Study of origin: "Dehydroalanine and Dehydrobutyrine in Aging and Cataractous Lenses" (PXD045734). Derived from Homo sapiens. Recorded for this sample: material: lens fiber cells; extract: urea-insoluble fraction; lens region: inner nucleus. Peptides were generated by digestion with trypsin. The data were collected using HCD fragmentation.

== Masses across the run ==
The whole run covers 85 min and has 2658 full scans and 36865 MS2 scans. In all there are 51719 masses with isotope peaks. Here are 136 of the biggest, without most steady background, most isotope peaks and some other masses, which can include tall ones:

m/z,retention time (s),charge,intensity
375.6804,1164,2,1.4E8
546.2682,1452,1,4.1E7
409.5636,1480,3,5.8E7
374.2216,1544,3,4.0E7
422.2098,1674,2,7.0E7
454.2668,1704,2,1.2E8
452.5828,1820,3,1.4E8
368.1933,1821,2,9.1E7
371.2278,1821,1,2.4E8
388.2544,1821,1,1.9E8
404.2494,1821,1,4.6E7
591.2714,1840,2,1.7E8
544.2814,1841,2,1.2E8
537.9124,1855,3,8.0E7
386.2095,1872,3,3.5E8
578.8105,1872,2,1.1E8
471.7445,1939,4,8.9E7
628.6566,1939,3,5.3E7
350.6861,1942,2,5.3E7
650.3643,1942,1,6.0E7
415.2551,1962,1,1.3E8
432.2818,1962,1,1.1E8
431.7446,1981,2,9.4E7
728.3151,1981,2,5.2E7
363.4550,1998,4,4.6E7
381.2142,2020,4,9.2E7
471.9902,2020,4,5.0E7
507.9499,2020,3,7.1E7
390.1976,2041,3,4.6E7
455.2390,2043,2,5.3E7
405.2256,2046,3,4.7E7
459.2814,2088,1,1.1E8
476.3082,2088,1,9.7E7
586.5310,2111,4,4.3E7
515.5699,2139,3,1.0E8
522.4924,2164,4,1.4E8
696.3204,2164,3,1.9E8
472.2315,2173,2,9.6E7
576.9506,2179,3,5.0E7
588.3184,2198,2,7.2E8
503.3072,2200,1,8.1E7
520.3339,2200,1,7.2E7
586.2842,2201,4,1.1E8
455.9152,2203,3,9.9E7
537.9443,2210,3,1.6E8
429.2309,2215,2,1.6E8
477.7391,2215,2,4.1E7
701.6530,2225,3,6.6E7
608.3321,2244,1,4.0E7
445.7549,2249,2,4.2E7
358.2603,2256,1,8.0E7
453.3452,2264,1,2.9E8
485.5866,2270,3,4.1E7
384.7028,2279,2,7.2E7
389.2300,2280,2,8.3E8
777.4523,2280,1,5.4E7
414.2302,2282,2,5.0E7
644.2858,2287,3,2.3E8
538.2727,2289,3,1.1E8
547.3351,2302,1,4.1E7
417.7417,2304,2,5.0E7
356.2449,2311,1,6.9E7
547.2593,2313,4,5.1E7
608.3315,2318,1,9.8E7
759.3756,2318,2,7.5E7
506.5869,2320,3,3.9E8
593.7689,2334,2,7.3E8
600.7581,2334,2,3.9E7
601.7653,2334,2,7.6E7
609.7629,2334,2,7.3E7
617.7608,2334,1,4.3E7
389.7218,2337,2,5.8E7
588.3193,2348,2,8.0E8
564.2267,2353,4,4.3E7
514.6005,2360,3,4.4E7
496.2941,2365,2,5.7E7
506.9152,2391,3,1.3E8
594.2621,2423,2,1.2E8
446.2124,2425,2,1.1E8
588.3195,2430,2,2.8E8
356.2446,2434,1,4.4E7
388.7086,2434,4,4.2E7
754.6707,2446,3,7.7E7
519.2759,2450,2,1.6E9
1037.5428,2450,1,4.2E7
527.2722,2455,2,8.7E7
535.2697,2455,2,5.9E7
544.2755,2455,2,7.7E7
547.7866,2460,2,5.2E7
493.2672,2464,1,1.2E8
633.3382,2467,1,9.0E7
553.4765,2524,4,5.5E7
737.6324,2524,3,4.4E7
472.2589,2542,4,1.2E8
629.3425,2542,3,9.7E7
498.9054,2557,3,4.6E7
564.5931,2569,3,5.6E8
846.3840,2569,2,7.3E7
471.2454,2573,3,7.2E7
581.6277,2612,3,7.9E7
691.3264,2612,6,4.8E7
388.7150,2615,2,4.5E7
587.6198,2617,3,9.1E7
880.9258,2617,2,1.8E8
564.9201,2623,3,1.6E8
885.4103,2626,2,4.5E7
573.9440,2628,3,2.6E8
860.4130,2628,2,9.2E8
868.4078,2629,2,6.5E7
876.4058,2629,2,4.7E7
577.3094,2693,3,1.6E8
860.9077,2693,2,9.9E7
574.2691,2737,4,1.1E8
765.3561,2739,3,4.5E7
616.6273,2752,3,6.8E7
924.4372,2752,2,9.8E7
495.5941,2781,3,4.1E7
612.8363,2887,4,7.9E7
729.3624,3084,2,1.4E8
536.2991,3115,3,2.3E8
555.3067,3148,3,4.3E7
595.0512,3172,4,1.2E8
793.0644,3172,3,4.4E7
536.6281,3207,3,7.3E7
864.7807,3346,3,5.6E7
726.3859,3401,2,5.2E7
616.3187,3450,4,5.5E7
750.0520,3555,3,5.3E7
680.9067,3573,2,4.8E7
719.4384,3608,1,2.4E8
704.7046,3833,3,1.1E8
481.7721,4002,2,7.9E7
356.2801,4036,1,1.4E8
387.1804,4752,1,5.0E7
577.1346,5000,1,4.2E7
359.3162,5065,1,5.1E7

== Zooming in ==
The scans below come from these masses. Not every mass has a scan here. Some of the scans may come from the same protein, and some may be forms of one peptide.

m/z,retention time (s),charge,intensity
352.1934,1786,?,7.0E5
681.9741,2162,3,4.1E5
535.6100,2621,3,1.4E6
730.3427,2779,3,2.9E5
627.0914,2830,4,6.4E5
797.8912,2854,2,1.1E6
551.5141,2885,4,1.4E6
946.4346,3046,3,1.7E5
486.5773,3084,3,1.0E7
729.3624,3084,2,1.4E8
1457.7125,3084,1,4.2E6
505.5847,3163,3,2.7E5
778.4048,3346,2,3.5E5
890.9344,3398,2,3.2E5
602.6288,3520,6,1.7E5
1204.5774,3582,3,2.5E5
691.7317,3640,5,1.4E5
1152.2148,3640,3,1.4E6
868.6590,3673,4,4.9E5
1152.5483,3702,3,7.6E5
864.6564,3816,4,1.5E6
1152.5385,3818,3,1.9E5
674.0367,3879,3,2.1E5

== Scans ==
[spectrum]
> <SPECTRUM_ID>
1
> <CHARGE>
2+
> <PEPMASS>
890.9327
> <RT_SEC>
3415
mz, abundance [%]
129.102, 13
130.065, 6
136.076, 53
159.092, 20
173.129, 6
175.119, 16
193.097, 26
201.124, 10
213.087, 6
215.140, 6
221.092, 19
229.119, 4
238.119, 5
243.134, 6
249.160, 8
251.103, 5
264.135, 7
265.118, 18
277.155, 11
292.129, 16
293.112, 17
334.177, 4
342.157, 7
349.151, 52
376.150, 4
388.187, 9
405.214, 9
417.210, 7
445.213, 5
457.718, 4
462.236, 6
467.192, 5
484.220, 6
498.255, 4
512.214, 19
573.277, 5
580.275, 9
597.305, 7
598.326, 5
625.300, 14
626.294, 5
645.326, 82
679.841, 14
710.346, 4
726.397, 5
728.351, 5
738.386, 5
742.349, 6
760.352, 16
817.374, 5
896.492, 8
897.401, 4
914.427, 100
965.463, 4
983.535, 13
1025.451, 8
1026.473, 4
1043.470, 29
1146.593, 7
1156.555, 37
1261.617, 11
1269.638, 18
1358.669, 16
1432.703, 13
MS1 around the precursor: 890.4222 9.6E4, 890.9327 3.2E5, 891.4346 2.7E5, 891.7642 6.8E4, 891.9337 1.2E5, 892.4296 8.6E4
Best hit: GYQYLLEPGDFRHW
ID confidence: 99%
Fragment annotation: 342.157 [y2] | 498.255 [y3] | 645.326 [y4] | 760.352 [y5] | 817.374 [y6] | 914.427 [y7] | 457.718 [y7++] | 1043.470 [y8] | 1156.555 [y9] | 1269.638 [y10] | 1432.703 [y11] | 221.092 [b2] | 349.151 [b3] | 512.214 [b4] | 625.300 [b5] | 738.386 [b6] | 742.349 [y5-H2O] | 897.401 [y7-NH3] | 1025.451 [y8-H2O] | 193.097 [a2] | 484.220 [a4] | 597.305 [a5] | 215.140 [internal-LE-CO] | 243.134 [internal-LE] | 249.160 [internal-YL-CO] | 264.135 [internal-YQ-CO] | 277.155 [internal-YL] | 292.129 [internal-YQ] | 405.214 [internal-QYL] | 573.277 [internal-PGDFR] | 136.076 [immonium Y] | 159.092 [immonium W]

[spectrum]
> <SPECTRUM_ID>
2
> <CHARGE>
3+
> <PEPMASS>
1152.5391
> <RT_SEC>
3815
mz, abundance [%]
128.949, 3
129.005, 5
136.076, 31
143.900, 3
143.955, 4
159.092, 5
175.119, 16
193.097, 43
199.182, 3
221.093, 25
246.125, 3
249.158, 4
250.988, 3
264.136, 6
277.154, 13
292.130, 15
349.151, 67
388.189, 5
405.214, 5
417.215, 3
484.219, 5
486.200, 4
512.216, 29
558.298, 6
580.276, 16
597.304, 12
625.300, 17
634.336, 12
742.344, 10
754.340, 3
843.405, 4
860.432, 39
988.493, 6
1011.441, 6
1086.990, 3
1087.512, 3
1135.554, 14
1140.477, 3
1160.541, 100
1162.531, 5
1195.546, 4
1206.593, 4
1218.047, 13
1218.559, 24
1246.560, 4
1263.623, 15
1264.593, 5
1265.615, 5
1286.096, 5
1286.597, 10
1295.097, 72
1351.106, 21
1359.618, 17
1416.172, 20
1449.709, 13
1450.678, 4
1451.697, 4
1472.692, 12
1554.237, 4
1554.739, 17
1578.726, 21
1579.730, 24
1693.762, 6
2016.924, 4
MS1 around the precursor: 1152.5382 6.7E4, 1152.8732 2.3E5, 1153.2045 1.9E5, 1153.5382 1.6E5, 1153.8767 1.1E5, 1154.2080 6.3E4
Compared with scan 1, this peptide measures about 1674.74 Da heavier. Shared peaks include that scan's b2, b3, b4 and b5. Shifted by that mass, divided by the ion's charge: scan 1's y2 to 2016.924 (y16 here), y7++ to 1295.097 (y21++ here).
Best hit: GYQYLLEPGDFRHWN(+0.98)EWGAFQPQ(+0.98)MQSLR
ID confidence: 90%
Fragment annotation: 175.119 [y1] | 634.336 [y5] | 860.432 [y7] | 988.493 [y8] | 1135.554 [y9] | 1206.593 [y10] | 1263.623 [y11] | 1449.709 [y12] | 1578.726 [y13] | 1693.762 [y14] | 2016.924 [y16] | 1086.990 [y17++] | 1160.541 [y18++] | 1218.047 [y19++] | 1246.560 [y20++] | 1295.097 [y21++] | 1359.618 [y22++] | 1416.172 [y23++] | 1472.692 [y24++] | 1554.237 [y25++] | 221.093 [b2] | 349.151 [b3] | 512.216 [b4] | 625.300 [b5] | 843.405 [y7-NH3] | 1286.096 [y21-H2O++] | 1286.597 [y21-NH3++] | 1351.106 [y22-NH3++] | 193.097 [a2] | 484.219 [a4] | 597.304 [a5] | 264.136 [internal-YQ-CO] | 277.154 [internal-YL] | 292.130 [internal-YQ] | 405.214 [internal-QYL] | 486.200 [internal-QPQ(+0.98)M] | 136.076 [immonium Y] | 159.092 [immonium W] | 1218.559 [y19++ isotope] | 1579.730 [y13 isotope]

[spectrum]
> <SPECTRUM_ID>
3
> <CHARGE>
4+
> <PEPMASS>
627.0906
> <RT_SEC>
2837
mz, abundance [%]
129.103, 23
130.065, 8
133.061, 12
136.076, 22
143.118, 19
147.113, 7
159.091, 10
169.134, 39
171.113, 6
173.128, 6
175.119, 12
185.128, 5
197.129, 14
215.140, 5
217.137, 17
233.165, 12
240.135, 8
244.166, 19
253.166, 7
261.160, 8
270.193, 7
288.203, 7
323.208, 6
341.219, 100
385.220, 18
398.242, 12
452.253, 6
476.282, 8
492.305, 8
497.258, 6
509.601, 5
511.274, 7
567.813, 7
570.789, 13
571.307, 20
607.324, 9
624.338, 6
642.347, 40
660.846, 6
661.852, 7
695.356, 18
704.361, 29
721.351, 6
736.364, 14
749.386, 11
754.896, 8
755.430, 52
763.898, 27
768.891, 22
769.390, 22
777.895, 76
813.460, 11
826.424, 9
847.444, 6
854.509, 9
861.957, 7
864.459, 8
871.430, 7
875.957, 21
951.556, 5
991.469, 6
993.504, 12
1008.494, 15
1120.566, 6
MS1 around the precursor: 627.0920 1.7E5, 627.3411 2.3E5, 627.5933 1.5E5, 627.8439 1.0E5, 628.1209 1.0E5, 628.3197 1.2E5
Best hit: LRDK(+57.02)QWHLEGSFPVLATEPPK
ID confidence: 40%
Next best: LRDKQWH(+57.02)LEGSFPVLATEPPK (confidence 30%)
These differ only in where the modification sits.
Fragment annotation (best match): 147.113 [y1] | 244.166 [y2] | 341.219 [y3] | 171.113 [y3++] | 571.307 [y5] | 642.347 [y6] | 755.430 [y7] | 951.556 [y9] | 476.282 [y9++] | 270.193 [b2] | 385.220 [b3] | 511.274 [b7++] | 567.813 [b8++] | 660.846 [b10++] | 704.361 [b11++] | 777.895 [b12++] | 826.424 [b13++] | 875.957 [b14++] | 129.103 [y1-H2O] | 323.208 [y3-H2O] | 452.253 [y4-H2O] | 624.338 [y6-H2O] | 253.166 [b2-NH3] | 695.356 [b11-H2O++] | 768.891 [b12-H2O++] | 169.134 [internal-PV-CO] | 185.128 [internal-LA] | 197.129 [internal-PV] | 159.091 [immonium W] | 769.390 [b12-H2O++ isotope]

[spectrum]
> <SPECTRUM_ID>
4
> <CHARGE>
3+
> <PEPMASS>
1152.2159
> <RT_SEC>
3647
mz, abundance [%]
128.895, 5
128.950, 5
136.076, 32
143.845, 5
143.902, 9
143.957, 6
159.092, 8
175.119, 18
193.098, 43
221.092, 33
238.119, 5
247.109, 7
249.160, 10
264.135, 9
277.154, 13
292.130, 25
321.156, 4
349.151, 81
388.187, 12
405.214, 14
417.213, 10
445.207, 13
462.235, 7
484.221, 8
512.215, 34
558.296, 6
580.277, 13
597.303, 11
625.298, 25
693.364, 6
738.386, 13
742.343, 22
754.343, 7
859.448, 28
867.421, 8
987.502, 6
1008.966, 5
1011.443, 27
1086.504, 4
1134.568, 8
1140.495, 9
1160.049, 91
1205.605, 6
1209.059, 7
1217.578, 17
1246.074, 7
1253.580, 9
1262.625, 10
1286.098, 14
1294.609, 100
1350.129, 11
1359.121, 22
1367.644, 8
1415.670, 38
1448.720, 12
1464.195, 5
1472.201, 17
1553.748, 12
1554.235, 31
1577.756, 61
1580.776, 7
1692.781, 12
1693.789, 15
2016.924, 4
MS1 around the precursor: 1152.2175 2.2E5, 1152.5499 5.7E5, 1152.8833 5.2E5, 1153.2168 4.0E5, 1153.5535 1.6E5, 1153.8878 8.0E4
Against scan 2, this peptide measures about 0.97 Da lighter. The peaks in common include that scan's b2, b3, b4, b5 and y1. Moved by the same mass: that scan's y7 to 859.448, y8 to 987.502, y9 to 1134.568, y10 to 1205.605, y11 to 1262.625.
Best hit: GYQYLLEPGDFRHWN(+0.98)EWGAFQPQMQSLR
ID confidence: 98%
Fragment annotation: 175.119 [y1] | 859.448 [y7] | 987.502 [y8] | 1134.568 [y9] | 1205.605 [y10] | 1262.625 [y11] | 1448.720 [y12] | 1577.756 [y13] | 1692.781 [y14] | 1086.504 [y17++] | 1160.049 [y18++] | 1217.578 [y19++] | 1246.074 [y20++] | 1294.609 [y21++] | 1359.121 [y22++] | 1415.670 [y23++] | 1472.201 [y24++] | 1553.748 [y25++] | 221.092 [b2] | 349.151 [b3] | 512.215 [b4] | 625.298 [b5] | 738.386 [b6] | 867.421 [b7] | 1209.059 [y19-NH3++] | 1286.098 [y21-NH3++] | 1350.129 [y22-H2O++] | 193.098 [a2] | 321.156 [a3] | 484.221 [a4] | 597.303 [a5] | 249.160 [internal-YL-CO] | 264.135 [internal-YQ-CO] | 277.154 [internal-YL] | 292.130 [internal-YQ] | 405.214 [internal-QYL] | 136.076 [immonium Y] | 159.092 [immonium W] | 1693.789 [y14 isotope]

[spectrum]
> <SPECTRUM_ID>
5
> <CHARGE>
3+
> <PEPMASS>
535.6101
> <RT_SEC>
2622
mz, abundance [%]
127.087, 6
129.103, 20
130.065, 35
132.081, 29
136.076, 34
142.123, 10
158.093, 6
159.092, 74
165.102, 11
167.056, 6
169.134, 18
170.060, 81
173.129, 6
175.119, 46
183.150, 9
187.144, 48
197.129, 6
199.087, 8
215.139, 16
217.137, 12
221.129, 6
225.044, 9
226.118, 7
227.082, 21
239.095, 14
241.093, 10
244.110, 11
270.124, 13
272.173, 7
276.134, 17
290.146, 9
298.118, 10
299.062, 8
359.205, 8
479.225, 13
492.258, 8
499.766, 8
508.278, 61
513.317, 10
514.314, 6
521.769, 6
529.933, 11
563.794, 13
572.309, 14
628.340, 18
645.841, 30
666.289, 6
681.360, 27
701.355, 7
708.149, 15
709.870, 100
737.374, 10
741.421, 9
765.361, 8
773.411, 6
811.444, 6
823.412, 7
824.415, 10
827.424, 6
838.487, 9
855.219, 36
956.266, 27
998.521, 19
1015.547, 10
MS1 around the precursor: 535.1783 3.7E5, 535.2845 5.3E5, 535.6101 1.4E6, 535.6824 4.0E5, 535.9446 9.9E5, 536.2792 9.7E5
Best hit: WGAFQPQMQSLRR
ID confidence: 99%
Fragment annotation: 175.119 [y1] | 1015.547 [y8] | 508.278 [y8++] | 572.309 [y9++] | 645.841 [y10++] | 681.360 [y11++] | 709.870 [y12++] | 244.110 [b2] | 158.093 [y1-NH3] | 514.314 [y4-NH3] | 773.411 [y6-NH3] | 998.521 [y8-NH3] | 499.766 [y8-NH3++] | 563.794 [y9-NH3++] | 701.355 [y12-NH3++] | 529.933 [parent-NH3+++] | 276.134 [internal-GAF] | 159.092 [immonium W]

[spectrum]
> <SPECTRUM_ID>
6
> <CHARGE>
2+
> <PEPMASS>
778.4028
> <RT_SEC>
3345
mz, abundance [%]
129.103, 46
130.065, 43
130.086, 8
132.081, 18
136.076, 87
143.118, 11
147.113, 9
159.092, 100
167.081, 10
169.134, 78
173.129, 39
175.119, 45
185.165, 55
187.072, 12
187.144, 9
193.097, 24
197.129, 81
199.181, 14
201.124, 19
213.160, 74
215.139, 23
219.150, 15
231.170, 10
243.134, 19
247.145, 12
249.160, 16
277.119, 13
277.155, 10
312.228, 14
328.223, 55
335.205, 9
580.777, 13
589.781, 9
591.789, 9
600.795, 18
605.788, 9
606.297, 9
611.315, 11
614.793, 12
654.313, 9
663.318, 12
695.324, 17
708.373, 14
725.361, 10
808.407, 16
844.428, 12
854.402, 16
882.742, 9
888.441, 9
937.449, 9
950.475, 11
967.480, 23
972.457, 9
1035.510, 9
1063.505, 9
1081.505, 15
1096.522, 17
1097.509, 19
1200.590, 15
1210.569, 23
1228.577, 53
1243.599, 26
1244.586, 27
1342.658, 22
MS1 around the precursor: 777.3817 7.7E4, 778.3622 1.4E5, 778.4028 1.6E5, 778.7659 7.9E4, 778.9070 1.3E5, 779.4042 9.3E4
Best hit: DKQWHLEGSFPVL
ID confidence: 98%
Fragment annotation: 231.170 [y2] | 328.223 [y3] | 695.324 [b5] | 808.407 [b6] | 937.449 [b7] | 1081.505 [b9] | 1228.577 [b10] | 614.793 [b10++] | 663.318 [b11++] | 213.160 [y2-H2O] | 1063.505 [b9-H2O] | 1210.569 [b10-H2O] | 605.788 [b10-H2O++] | 654.313 [b11-H2O++] | 159.092 [immonium W]

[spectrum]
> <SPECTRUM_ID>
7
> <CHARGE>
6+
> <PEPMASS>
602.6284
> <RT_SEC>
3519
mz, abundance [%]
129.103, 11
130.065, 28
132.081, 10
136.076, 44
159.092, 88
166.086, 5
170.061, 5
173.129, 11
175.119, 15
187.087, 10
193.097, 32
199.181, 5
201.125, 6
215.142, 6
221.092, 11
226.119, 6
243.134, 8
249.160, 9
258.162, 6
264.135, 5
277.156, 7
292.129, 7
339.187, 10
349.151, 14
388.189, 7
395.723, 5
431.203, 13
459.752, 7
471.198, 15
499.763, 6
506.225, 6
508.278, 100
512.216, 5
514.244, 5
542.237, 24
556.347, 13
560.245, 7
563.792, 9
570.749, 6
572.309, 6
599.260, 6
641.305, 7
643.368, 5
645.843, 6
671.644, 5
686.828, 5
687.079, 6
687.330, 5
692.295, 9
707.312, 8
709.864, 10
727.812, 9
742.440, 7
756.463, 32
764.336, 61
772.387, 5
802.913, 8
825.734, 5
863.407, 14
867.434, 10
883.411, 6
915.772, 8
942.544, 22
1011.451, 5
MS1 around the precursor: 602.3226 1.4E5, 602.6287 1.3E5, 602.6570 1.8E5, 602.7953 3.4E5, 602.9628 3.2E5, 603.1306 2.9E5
Best hit: GYQYLLEPGDFRHWNEWGAFQPQMQSLRR picked at isotope +1
ID confidence: 55%
Next best: GYQYLLEPGDFRHWN(+0.98)EWGAFQPQMQSLRR (confidence 25%)
Either deamidation, or the instrument picked a heavier isotope.
Fragment annotation (best match): 175.119 [y1] | 395.723 [y6++] | 459.752 [y7++] | 508.278 [y8++] | 339.187 [y8+++] | 572.309 [y9++] | 645.843 [y10++] | 709.864 [y12++] | 802.913 [y13++] | 221.092 [b2] | 349.151 [b3] | 512.216 [b4] | 867.434 [b7] | 499.763 [y8-NH3++] | 563.792 [y9-NH3++] | 193.097 [a2] | 173.129 [internal-SL-CO] | 201.125 [internal-SL] | 226.119 [internal-QP] | 243.134 [internal-LE] | 249.160 [internal-YL-CO] | 264.135 [internal-YQ-CO] | 277.156 [internal-YL] | 292.129 [internal-YQ] | 136.076 [immonium Y] | 159.092 [immonium W]

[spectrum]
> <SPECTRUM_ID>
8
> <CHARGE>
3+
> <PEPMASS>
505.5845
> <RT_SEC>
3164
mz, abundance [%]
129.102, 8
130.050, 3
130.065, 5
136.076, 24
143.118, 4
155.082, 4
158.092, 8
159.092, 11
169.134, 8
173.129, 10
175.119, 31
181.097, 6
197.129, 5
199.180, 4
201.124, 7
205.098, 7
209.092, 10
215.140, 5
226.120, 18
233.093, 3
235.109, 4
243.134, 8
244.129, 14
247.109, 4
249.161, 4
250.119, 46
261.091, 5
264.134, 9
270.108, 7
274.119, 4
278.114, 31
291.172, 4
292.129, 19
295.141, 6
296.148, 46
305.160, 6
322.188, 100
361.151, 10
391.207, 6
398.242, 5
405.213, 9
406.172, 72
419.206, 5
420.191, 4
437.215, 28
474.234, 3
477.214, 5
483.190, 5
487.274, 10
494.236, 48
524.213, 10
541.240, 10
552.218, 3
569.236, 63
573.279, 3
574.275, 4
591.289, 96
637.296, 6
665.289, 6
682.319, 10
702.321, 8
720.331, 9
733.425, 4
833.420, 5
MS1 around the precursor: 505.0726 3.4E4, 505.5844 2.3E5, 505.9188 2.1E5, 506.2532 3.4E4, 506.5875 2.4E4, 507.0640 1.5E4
Best hit: (+57.02)-GYQYLLEPGDFR
ID confidence: 75%
Fragment annotation: 175.119 [y1] | 322.188 [y2] | 437.215 [y3] | 494.236 [y4] | 591.289 [y5] | 296.148 [y5++] | 720.331 [y6] | 833.420 [y7] | 278.114 [b2] | 406.172 [b3] | 569.236 [b4] | 682.319 [b5] | 158.092 [y1-NH3] | 305.160 [y2-NH3] | 419.206 [y3-H2O] | 420.191 [y3-NH3] | 477.214 [y4-NH3] | 573.279 [y5-H2O] | 702.321 [y6-H2O] | 665.289 [b5-NH3] | 250.119 [a2] | 541.240 [a4] | 155.082 [internal-PG] | 215.140 [internal-LE-CO] | 243.134 [internal-LE] | 264.134 [internal-YQ-CO] | 270.108 [internal-PGD] | 292.129 [internal-YQ] | 405.213 [internal-QYL] | 136.076 [immonium Y]

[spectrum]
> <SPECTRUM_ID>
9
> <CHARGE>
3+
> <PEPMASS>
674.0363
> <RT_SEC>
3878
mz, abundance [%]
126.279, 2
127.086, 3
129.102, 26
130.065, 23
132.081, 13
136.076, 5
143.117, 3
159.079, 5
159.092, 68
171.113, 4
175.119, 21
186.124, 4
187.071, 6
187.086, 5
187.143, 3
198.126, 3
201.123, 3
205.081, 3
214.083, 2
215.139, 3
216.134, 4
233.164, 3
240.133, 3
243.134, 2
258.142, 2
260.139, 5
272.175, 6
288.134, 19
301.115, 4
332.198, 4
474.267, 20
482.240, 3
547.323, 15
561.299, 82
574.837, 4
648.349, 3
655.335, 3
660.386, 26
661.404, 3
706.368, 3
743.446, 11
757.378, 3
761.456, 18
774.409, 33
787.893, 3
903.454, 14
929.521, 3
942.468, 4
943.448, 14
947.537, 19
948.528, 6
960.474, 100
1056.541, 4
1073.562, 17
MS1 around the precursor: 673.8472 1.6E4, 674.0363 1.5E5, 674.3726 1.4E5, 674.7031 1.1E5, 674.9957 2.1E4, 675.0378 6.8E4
Best hit: SKFALITWIGENVSGLQ(+0.98)R
ID confidence: 95%
Fragment annotation: 175.119 [y1] | 474.267 [y4] | 561.299 [y5] | 774.409 [y7] | 903.454 [y8] | 960.474 [y9] | 1073.562 [y10] | 216.134 [b2] | 547.323 [b5] | 761.456 [b7] | 947.537 [b8] | 757.378 [y7-NH3] | 942.468 [y9-H2O] | 943.448 [y9-NH3] | 1056.541 [y10-NH3] | 198.126 [b2-H2O] | 743.446 [b7-H2O] | 929.521 [b8-H2O] | 143.117 [internal-IG-CO] | 171.113 [internal-IG] | 187.071 [internal-GE] | 187.143 [internal-IT-CO] | 215.139 [internal-IT] | 240.133 [internal-SGL-H2O] | 243.134 [internal-LQ(+0.98)] | 258.142 [internal-SGL] | 260.139 [internal-TW-CO] | 288.134 [internal-TW] | 301.115 [internal-GEN] | 332.198 [internal-FAL] | 159.092 [immonium W]

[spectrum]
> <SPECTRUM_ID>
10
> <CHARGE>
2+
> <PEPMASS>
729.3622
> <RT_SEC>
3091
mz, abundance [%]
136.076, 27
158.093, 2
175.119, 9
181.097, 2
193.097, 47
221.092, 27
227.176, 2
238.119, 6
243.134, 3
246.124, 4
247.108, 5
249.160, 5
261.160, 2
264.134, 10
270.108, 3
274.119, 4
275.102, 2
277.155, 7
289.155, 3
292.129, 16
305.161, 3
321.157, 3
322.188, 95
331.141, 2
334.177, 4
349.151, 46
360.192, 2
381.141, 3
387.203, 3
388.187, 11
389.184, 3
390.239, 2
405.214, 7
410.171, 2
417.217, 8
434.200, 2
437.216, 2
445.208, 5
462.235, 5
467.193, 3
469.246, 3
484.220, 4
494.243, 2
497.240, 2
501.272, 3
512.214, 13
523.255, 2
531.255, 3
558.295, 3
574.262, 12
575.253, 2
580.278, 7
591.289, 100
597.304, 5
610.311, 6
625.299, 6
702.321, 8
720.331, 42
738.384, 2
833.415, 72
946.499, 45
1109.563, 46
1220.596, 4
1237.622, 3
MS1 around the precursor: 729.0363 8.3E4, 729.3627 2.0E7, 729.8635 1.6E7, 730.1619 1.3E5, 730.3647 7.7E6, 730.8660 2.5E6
Compared with scan 1, this peptide measures about 323.14 Da lighter. Shared peaks include that scan's b2, b3, b4, b5 and b6. Shifted by that mass: that scan's y3 to 175.119 (y1 here), y4 to 322.188 (y2 here), y5 to 437.216 (y3 here), y7 to 591.289 (y5 here), y8 to 720.331 (y6 here).
Best hit: GYQYLLEPGDFR
ID confidence: 99%
Fragment annotation: 175.119 [y1] | 322.188 [y2] | 437.216 [y3] | 591.289 [y5] | 720.331 [y6] | 833.415 [y7] | 946.499 [y8] | 1109.563 [y9] | 1237.622 [y10] | 221.092 [b2] | 349.151 [b3] | 512.214 [b4] | 625.299 [b5] | 738.384 [b6] | 158.093 [y1-NH3] | 305.161 [y2-NH3] | 574.262 [y5-NH3] | 702.321 [y6-H2O] | 1220.596 [y10-NH3] | 610.311 [y10-H2O++] | 331.141 [b3-H2O] | 193.097 [a2] | 321.157 [a3] | 484.220 [a4] | 597.304 [a5] | 227.176 [internal-LL] | 243.134 [internal-LE] | 249.160 [internal-YL-CO] | 264.134 [internal-YQ-CO] | 270.108 [internal-PGD] | 277.155 [internal-YL] | 292.129 [internal-YQ] | 390.239 [internal-YLL] | 405.214 [internal-QYL] | 136.076 [immonium Y]

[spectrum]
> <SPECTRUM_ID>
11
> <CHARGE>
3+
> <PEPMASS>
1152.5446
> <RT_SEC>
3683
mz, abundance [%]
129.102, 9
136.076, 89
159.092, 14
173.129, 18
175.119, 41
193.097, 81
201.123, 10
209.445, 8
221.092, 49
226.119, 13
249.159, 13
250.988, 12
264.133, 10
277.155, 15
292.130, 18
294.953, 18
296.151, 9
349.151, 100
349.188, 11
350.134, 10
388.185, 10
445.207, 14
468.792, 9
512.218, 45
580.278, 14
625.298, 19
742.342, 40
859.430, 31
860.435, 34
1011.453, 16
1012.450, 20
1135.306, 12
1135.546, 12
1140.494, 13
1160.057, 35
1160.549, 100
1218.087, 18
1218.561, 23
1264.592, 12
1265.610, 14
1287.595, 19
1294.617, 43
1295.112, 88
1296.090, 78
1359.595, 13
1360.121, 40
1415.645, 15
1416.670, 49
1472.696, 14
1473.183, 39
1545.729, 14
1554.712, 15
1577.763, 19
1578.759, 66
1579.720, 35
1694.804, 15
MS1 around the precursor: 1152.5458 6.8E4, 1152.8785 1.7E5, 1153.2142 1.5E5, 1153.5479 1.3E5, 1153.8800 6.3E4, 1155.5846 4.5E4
Best hit: GYQYLLEPGDFRHWNEWGAFQPQ(+0.98)MQSLR picked at isotope +1
ID confidence: 20%
Next best: GYQYLLEPGDFRHWNEWGAFQ(+0.98)PQ(+0.98)MQSLR (confidence 20%); GYQYLLEPGDFRHWNEWGAFQ(+0.98)PQMQ(+0.98)SLR (confidence 15%); GYQYLLEPGDFRHWN(+0.98)EWGAFQPQ(+0.98)MQSLR (confidence 15%)
Fragment annotation (best match): 175.119 [y1] | 860.435 [y7] | 1135.546 [y9] | 1578.759 [y13] | 1160.057 [y18++] | 1294.617 [y21++] | 1415.645 [y23++] | 221.092 [b2] | 349.151 [b3] | 512.218 [b4] | 625.298 [b5] | 1160.549 [b19++] | 193.097 [a2] | 173.129 [internal-SL-CO] | 201.123 [internal-SL] | 226.119 [internal-QP] | 249.159 [internal-YL-CO] | 264.133 [internal-YQ-CO] | 277.155 [internal-YL] | 292.130 [internal-YQ] | 136.076 [immonium Y] | 159.092 [immonium W] | 1295.112 [y21++ isotope]

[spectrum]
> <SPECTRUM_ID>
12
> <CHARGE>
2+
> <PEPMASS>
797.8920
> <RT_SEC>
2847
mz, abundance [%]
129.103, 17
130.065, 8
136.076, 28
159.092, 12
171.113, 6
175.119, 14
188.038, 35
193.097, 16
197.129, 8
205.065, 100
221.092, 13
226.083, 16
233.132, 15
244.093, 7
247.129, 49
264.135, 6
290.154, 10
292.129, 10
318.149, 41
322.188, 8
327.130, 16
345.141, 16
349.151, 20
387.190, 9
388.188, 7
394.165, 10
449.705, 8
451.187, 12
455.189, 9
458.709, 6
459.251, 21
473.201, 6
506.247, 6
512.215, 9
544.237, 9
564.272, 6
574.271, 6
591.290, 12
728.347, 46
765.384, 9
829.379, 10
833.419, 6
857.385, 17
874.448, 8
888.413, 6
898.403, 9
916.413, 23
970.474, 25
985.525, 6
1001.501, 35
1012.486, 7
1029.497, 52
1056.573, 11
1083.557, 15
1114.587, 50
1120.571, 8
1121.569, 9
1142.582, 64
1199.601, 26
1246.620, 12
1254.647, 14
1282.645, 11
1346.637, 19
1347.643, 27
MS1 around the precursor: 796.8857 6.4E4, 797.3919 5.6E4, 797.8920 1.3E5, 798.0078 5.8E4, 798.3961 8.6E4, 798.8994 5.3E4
Compared with scan 10, this peptide measures about 137.06 Da heavier. The peaks in common include that scan's b2, b3 and b4. Shifted by that mass: scan 10's y2 to 459.251 (y3 here), y3 to 574.271 (y4 here), y5 to 728.347 (y6 here), y6 to 857.385 (y7 here), y7 to 970.474 (y8 here).
Best hit: GYQYLLEPGDFRH
ID confidence: 99%
Fragment annotation: 459.251 [y3] | 574.271 [y4] | 728.347 [y6] | 857.385 [y7] | 970.474 [y8] | 1083.557 [y9] | 1246.620 [y10] | 221.092 [b2] | 349.151 [b3] | 512.215 [b4] | 193.097 [a2] | 455.189 [internal-YQY] | 136.076 [immonium Y]

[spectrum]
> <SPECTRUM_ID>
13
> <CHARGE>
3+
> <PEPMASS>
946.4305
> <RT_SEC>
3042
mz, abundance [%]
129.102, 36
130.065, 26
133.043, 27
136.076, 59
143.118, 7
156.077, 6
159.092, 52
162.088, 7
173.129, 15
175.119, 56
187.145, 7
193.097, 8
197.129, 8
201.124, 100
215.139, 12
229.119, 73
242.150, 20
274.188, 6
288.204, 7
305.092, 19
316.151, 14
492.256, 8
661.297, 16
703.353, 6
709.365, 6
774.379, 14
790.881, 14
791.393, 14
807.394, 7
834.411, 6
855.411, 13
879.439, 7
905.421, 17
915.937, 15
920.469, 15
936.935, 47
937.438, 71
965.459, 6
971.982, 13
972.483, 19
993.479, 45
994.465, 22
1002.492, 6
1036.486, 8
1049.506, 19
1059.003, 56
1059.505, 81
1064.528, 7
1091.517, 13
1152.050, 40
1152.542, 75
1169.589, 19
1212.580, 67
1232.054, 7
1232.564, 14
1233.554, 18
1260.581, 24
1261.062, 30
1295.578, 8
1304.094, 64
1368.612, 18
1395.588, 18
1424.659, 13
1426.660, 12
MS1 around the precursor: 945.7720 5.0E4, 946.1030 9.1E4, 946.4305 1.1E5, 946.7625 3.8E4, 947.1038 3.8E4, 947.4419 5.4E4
Best hit: VDSGC(+57.02)W(+15.99)MLYERPN(+0.98)YQ(+0.98)GHQYFLR
ID confidence: 80%
Next best: VDSGC(+57.02)WM(+15.99)LYERPN(+0.98)YQ(+0.98)GHQYFLR (confidence 15%)
These differ only in where the modification sits.
Fragment annotation (best match): 175.119 [y1] | 288.204 [y2] | 920.469 [y7] | 1049.506 [y8] | 1212.580 [y9] | 1424.659 [y11] | 790.881 [y12++] | 855.411 [y13++] | 936.935 [y14++] | 993.479 [y15++] | 1059.003 [y16++] | 709.365 [y5-NH3] | 1395.588 [b11-H2O] | 305.092 [internal-SGC(+57.02)] | 133.043 [immonium C(cam)] | 136.076 [immonium Y] | 159.092 [immonium W] | 937.438 [y14++ isotope] | 1059.505 [y16++ isotope]

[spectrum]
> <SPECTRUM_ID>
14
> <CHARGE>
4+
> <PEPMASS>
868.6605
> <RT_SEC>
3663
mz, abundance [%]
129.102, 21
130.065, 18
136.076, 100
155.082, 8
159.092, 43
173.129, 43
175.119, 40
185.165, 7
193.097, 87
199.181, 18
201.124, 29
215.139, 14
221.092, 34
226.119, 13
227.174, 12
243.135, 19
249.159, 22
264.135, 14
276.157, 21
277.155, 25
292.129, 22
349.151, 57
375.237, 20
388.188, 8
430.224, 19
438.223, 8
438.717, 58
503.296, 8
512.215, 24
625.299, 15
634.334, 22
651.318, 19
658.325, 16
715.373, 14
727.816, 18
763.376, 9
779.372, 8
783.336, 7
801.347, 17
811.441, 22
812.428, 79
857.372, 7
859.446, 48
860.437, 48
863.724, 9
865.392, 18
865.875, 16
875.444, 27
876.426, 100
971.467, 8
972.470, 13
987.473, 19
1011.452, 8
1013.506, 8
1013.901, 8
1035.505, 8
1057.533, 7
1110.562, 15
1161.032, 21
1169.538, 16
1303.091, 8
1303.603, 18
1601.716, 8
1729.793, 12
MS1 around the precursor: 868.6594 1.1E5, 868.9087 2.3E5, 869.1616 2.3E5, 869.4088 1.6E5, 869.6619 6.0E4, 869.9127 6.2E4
Best hit: GYQYLLEPGDFRHWN(+0.98)EWGAFQPQ(+0.98)M(+15.99)QSLR
ID confidence: 40%
Next best: GYQYLLEPGDFRHWN(+0.98)EWGAFQPQM(+15.99)Q(+0.98)SLR (confidence 35%)
These differ only in where the modification sits.
Fragment annotation (best match): 175.119 [y1] | 375.237 [y3] | 503.296 [y4] | 779.372 [y6] | 876.426 [y7] | 438.717 [y7++] | 1303.091 [y21++] | 987.473 [y24+++] | 221.092 [b2] | 349.151 [b3] | 512.215 [b4] | 625.299 [b5] | 1161.032 [b19++] | 715.373 [y6-CH4SO] | 812.428 [y7-CH4SO] | 193.097 [a2] | 155.082 [internal-PG] | 173.129 [internal-SL-CO] | 199.181 [internal-LL-CO] | 201.124 [internal-SL] | 215.139 [internal-LE-CO] | 226.119 [internal-QP] | 227.174 [internal-LL] | 243.135 [internal-LE] | 249.159 [internal-YL-CO] | 264.135 [internal-YQ-CO] | 277.155 [internal-YL] | 292.129 [internal-YQ] | 136.076 [immonium Y] | 159.092 [immonium W] | 1303.603 [y21++ isotope]

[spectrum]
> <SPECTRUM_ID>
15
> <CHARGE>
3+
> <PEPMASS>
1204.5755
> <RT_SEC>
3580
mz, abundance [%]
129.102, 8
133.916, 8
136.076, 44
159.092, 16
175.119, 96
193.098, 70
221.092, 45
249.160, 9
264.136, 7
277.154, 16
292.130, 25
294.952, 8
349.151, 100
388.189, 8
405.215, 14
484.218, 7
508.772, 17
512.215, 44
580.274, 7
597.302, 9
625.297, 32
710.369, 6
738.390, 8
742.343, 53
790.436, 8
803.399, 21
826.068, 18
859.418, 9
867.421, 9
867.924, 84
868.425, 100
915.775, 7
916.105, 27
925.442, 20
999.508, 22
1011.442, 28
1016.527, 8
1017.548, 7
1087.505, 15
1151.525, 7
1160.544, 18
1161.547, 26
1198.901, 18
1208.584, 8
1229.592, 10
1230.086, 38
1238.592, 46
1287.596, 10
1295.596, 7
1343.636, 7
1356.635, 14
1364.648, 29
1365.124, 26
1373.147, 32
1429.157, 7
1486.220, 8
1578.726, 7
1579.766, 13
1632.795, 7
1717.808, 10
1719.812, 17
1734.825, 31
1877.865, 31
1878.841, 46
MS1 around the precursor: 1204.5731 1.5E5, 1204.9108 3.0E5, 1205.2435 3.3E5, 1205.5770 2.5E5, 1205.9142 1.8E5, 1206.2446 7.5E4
Compared with scan 2, the neutral mass is about 156.11 Da heavier. The peaks in common include scan 2's b2, b3, b4, b5 and y1. Moved by the same mass, divided by the ion's charge: scan 2's y5 to 790.436 (y6 here), y7 to 1016.527 (y8 here), y13 to 1734.825 (y14 here), y18++ to 1238.592 (y19++ here), y21++ to 1373.147 (y22++ here).
Best hit: GYQYLLEPGDFRHWN(+0.98)EWGAFQPQ(+0.98)MQSLRR
ID confidence: 80%
Next best: GYQYLLEPGDFRHWN(+0.98)EWGAFQPQMQ(+0.98)SLRR (confidence 20%)
These differ only in where the modification sits.
Fragment annotation (best match): 175.119 [y1] | 790.436 [y6] | 1016.527 [y8] | 508.772 [y8++] | 710.369 [y12++] | 803.399 [y13++] | 1734.825 [y14] | 867.924 [y14++] | 925.442 [y15++] | 1238.592 [y19++] | 1373.147 [y22++] | 221.092 [b2] | 349.151 [b3] | 512.215 [b4] | 625.297 [b5] | 738.390 [b6] | 867.421 [b7] | 1877.865 [b15] | 999.508 [y8-NH3] | 1717.808 [y14-NH3] | 859.418 [y14-NH3++] | 1229.592 [y19-H2O++] | 1230.086 [y19-NH3++] | 1287.596 [y20-NH3++] | 1364.648 [y22-NH3++] | 1429.157 [y23-NH3++] | 193.098 [a2] | 484.218 [a4] | 597.302 [a5] | 1198.901 [parent-NH3+++] | 249.160 [internal-YL-CO] | 264.136 [internal-YQ-CO] | 277.154 [internal-YL] | 292.130 [internal-YQ] | 405.215 [internal-QYL] | 136.076 [immonium Y] | 159.092 [immonium W] | 868.425 [y14++ isotope]

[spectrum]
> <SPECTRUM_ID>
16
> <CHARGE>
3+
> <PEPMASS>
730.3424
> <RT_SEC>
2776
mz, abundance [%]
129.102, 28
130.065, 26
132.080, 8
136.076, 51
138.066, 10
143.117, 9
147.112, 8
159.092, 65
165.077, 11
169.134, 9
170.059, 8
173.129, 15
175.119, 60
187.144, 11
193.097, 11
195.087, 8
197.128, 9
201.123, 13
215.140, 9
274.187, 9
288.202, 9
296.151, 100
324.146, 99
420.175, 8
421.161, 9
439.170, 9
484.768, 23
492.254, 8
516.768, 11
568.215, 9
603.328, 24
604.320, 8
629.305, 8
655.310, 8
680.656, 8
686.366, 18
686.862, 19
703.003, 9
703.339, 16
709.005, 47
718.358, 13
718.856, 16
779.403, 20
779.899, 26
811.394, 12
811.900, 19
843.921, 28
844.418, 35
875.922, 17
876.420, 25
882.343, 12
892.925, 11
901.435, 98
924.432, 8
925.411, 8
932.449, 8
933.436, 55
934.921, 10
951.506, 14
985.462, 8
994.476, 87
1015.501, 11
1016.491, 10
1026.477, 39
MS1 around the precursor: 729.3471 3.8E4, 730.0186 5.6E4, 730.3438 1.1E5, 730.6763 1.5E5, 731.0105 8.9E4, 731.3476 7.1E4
Best hit: HWN(+0.98)EWGAFQPQ(+0.98)M(+15.99)QSLRR
ID confidence: 50%
Next best: HWN(+0.98)EWGAFQPQM(+15.99)Q(+0.98)SLRR (confidence 45%)
These differ only in where the modification sits.
Fragment annotation (best match): 175.119 [y1] | 516.768 [y8++] | 718.358 [y12++] | 811.394 [y13++] | 875.922 [y14++] | 933.436 [y15++] | 1026.477 [y16++] | 324.146 [b2] | 439.170 [b3] | 568.215 [b4] | 1015.501 [y8-NH3] | 484.768 [y8-CH4SO++] | 686.366 [y12-CH4SO++] | 779.403 [y13-CH4SO++] | 843.921 [y14-CH4SO++] | 901.435 [y15-CH4SO++] | 924.432 [y15-H2O++] | 994.476 [y16-CH4SO++] | 421.161 [b3-H2O] | 296.151 [a2] | 709.005 [parent-CH4SO+++] | 159.092 [immonium W] | 686.862 [y12-CH4SO++ isotope] | 718.856 [y12++ isotope] | 779.899 [y13-CH4SO++ isotope] | 811.900 [y13++ isotope] | 844.418 [y14-CH4SO++ isotope] | 876.420 [y14++ isotope]

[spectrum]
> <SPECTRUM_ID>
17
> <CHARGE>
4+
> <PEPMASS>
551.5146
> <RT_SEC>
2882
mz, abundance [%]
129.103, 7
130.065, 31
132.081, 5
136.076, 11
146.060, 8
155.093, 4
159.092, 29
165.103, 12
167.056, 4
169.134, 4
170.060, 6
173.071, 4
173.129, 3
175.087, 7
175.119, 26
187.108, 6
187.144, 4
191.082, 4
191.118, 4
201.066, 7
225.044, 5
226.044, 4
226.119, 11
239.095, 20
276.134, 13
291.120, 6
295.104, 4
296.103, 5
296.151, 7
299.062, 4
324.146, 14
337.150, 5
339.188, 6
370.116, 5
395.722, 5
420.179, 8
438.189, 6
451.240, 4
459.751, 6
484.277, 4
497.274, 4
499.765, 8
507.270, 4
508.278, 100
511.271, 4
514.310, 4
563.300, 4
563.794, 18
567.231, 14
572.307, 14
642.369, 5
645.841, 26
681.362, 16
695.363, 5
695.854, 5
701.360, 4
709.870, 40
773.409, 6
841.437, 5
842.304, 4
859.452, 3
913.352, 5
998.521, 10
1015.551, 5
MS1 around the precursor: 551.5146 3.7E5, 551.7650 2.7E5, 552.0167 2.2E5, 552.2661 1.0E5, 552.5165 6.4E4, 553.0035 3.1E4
Best hit: no confident match

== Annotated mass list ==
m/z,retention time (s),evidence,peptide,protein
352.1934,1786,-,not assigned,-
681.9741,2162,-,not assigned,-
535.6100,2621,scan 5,WGAFQPQMQSLRR,CRYBB1
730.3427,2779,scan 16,HWN(+0.98)EWGAFQPQ(+0.98)M(+15.99)QSLRR (site uncertain),CRYBB1
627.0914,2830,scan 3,LRDK(+57.02)QWHLEGSFPVLATEPPK (only a guess),"CRYBB1, if the peptide is right"
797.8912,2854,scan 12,GYQYLLEPGDFRH,CRYBB1
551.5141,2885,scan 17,not assigned,-
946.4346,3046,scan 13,VDSGC(+57.02)W(+15.99)MLYERPN(+0.98)YQ(+0.98)GHQYFLR (site uncertain),CRYGA
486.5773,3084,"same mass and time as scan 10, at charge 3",GYQYLLEPGDFR,CRYBB1
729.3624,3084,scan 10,GYQYLLEPGDFR,CRYBB1
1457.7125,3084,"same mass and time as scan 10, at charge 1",GYQYLLEPGDFR,CRYBB1
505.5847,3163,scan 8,(+57.02)-GYQYLLEPGDFR (uncertain),"CRYBB1, if the peptide is right"
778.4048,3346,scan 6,DKQWHLEGSFPVL,CRYBB1
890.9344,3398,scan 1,GYQYLLEPGDFRHW,CRYBB1
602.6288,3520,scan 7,GYQYLLEPGDFRHWNEWGAFQPQMQSLRR picked at isotope +1 (uncertain),"CRYBB1, if the peptide is right"
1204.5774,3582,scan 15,GYQYLLEPGDFRHWN(+0.98)EWGAFQPQ(+0.98)MQSLRR (site uncertain),CRYBB1
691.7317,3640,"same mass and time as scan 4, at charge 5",GYQYLLEPGDFRHWN(+0.98)EWGAFQPQMQSLR,CRYBB1
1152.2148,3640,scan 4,GYQYLLEPGDFRHWN(+0.98)EWGAFQPQMQSLR,CRYBB1
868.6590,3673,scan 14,GYQYLLEPGDFRHWN(+0.98)EWGAFQPQ(+0.98)M(+15.99)QSLR (only a guess),"CRYBB1, if the peptide is right"
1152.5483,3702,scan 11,GYQYLLEPGDFRHWNEWGAFQPQ(+0.98)MQSLR picked at isotope +1 (only a guess),"CRYBB1, if the peptide is right"
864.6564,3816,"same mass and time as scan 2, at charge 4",GYQYLLEPGDFRHWN(+0.98)EWGAFQPQ(+0.98)MQSLR,CRYBB1
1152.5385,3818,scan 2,GYQYLLEPGDFRHWN(+0.98)EWGAFQPQ(+0.98)MQSLR,CRYBB1
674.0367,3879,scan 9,SKFALITWIGENVSGLQ(+0.98)R,COTL1

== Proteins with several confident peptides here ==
- Scans 1, 2, 4, 5, 6, 10, 12, 15 and 16: 8 peptides of Beta-crystallin B1 (CRYBB1, P53674). These scans cover residues 203-231 and 234-246 of its 252 residues. Scans 3, 7, 8, 11 and 14 may belong here too.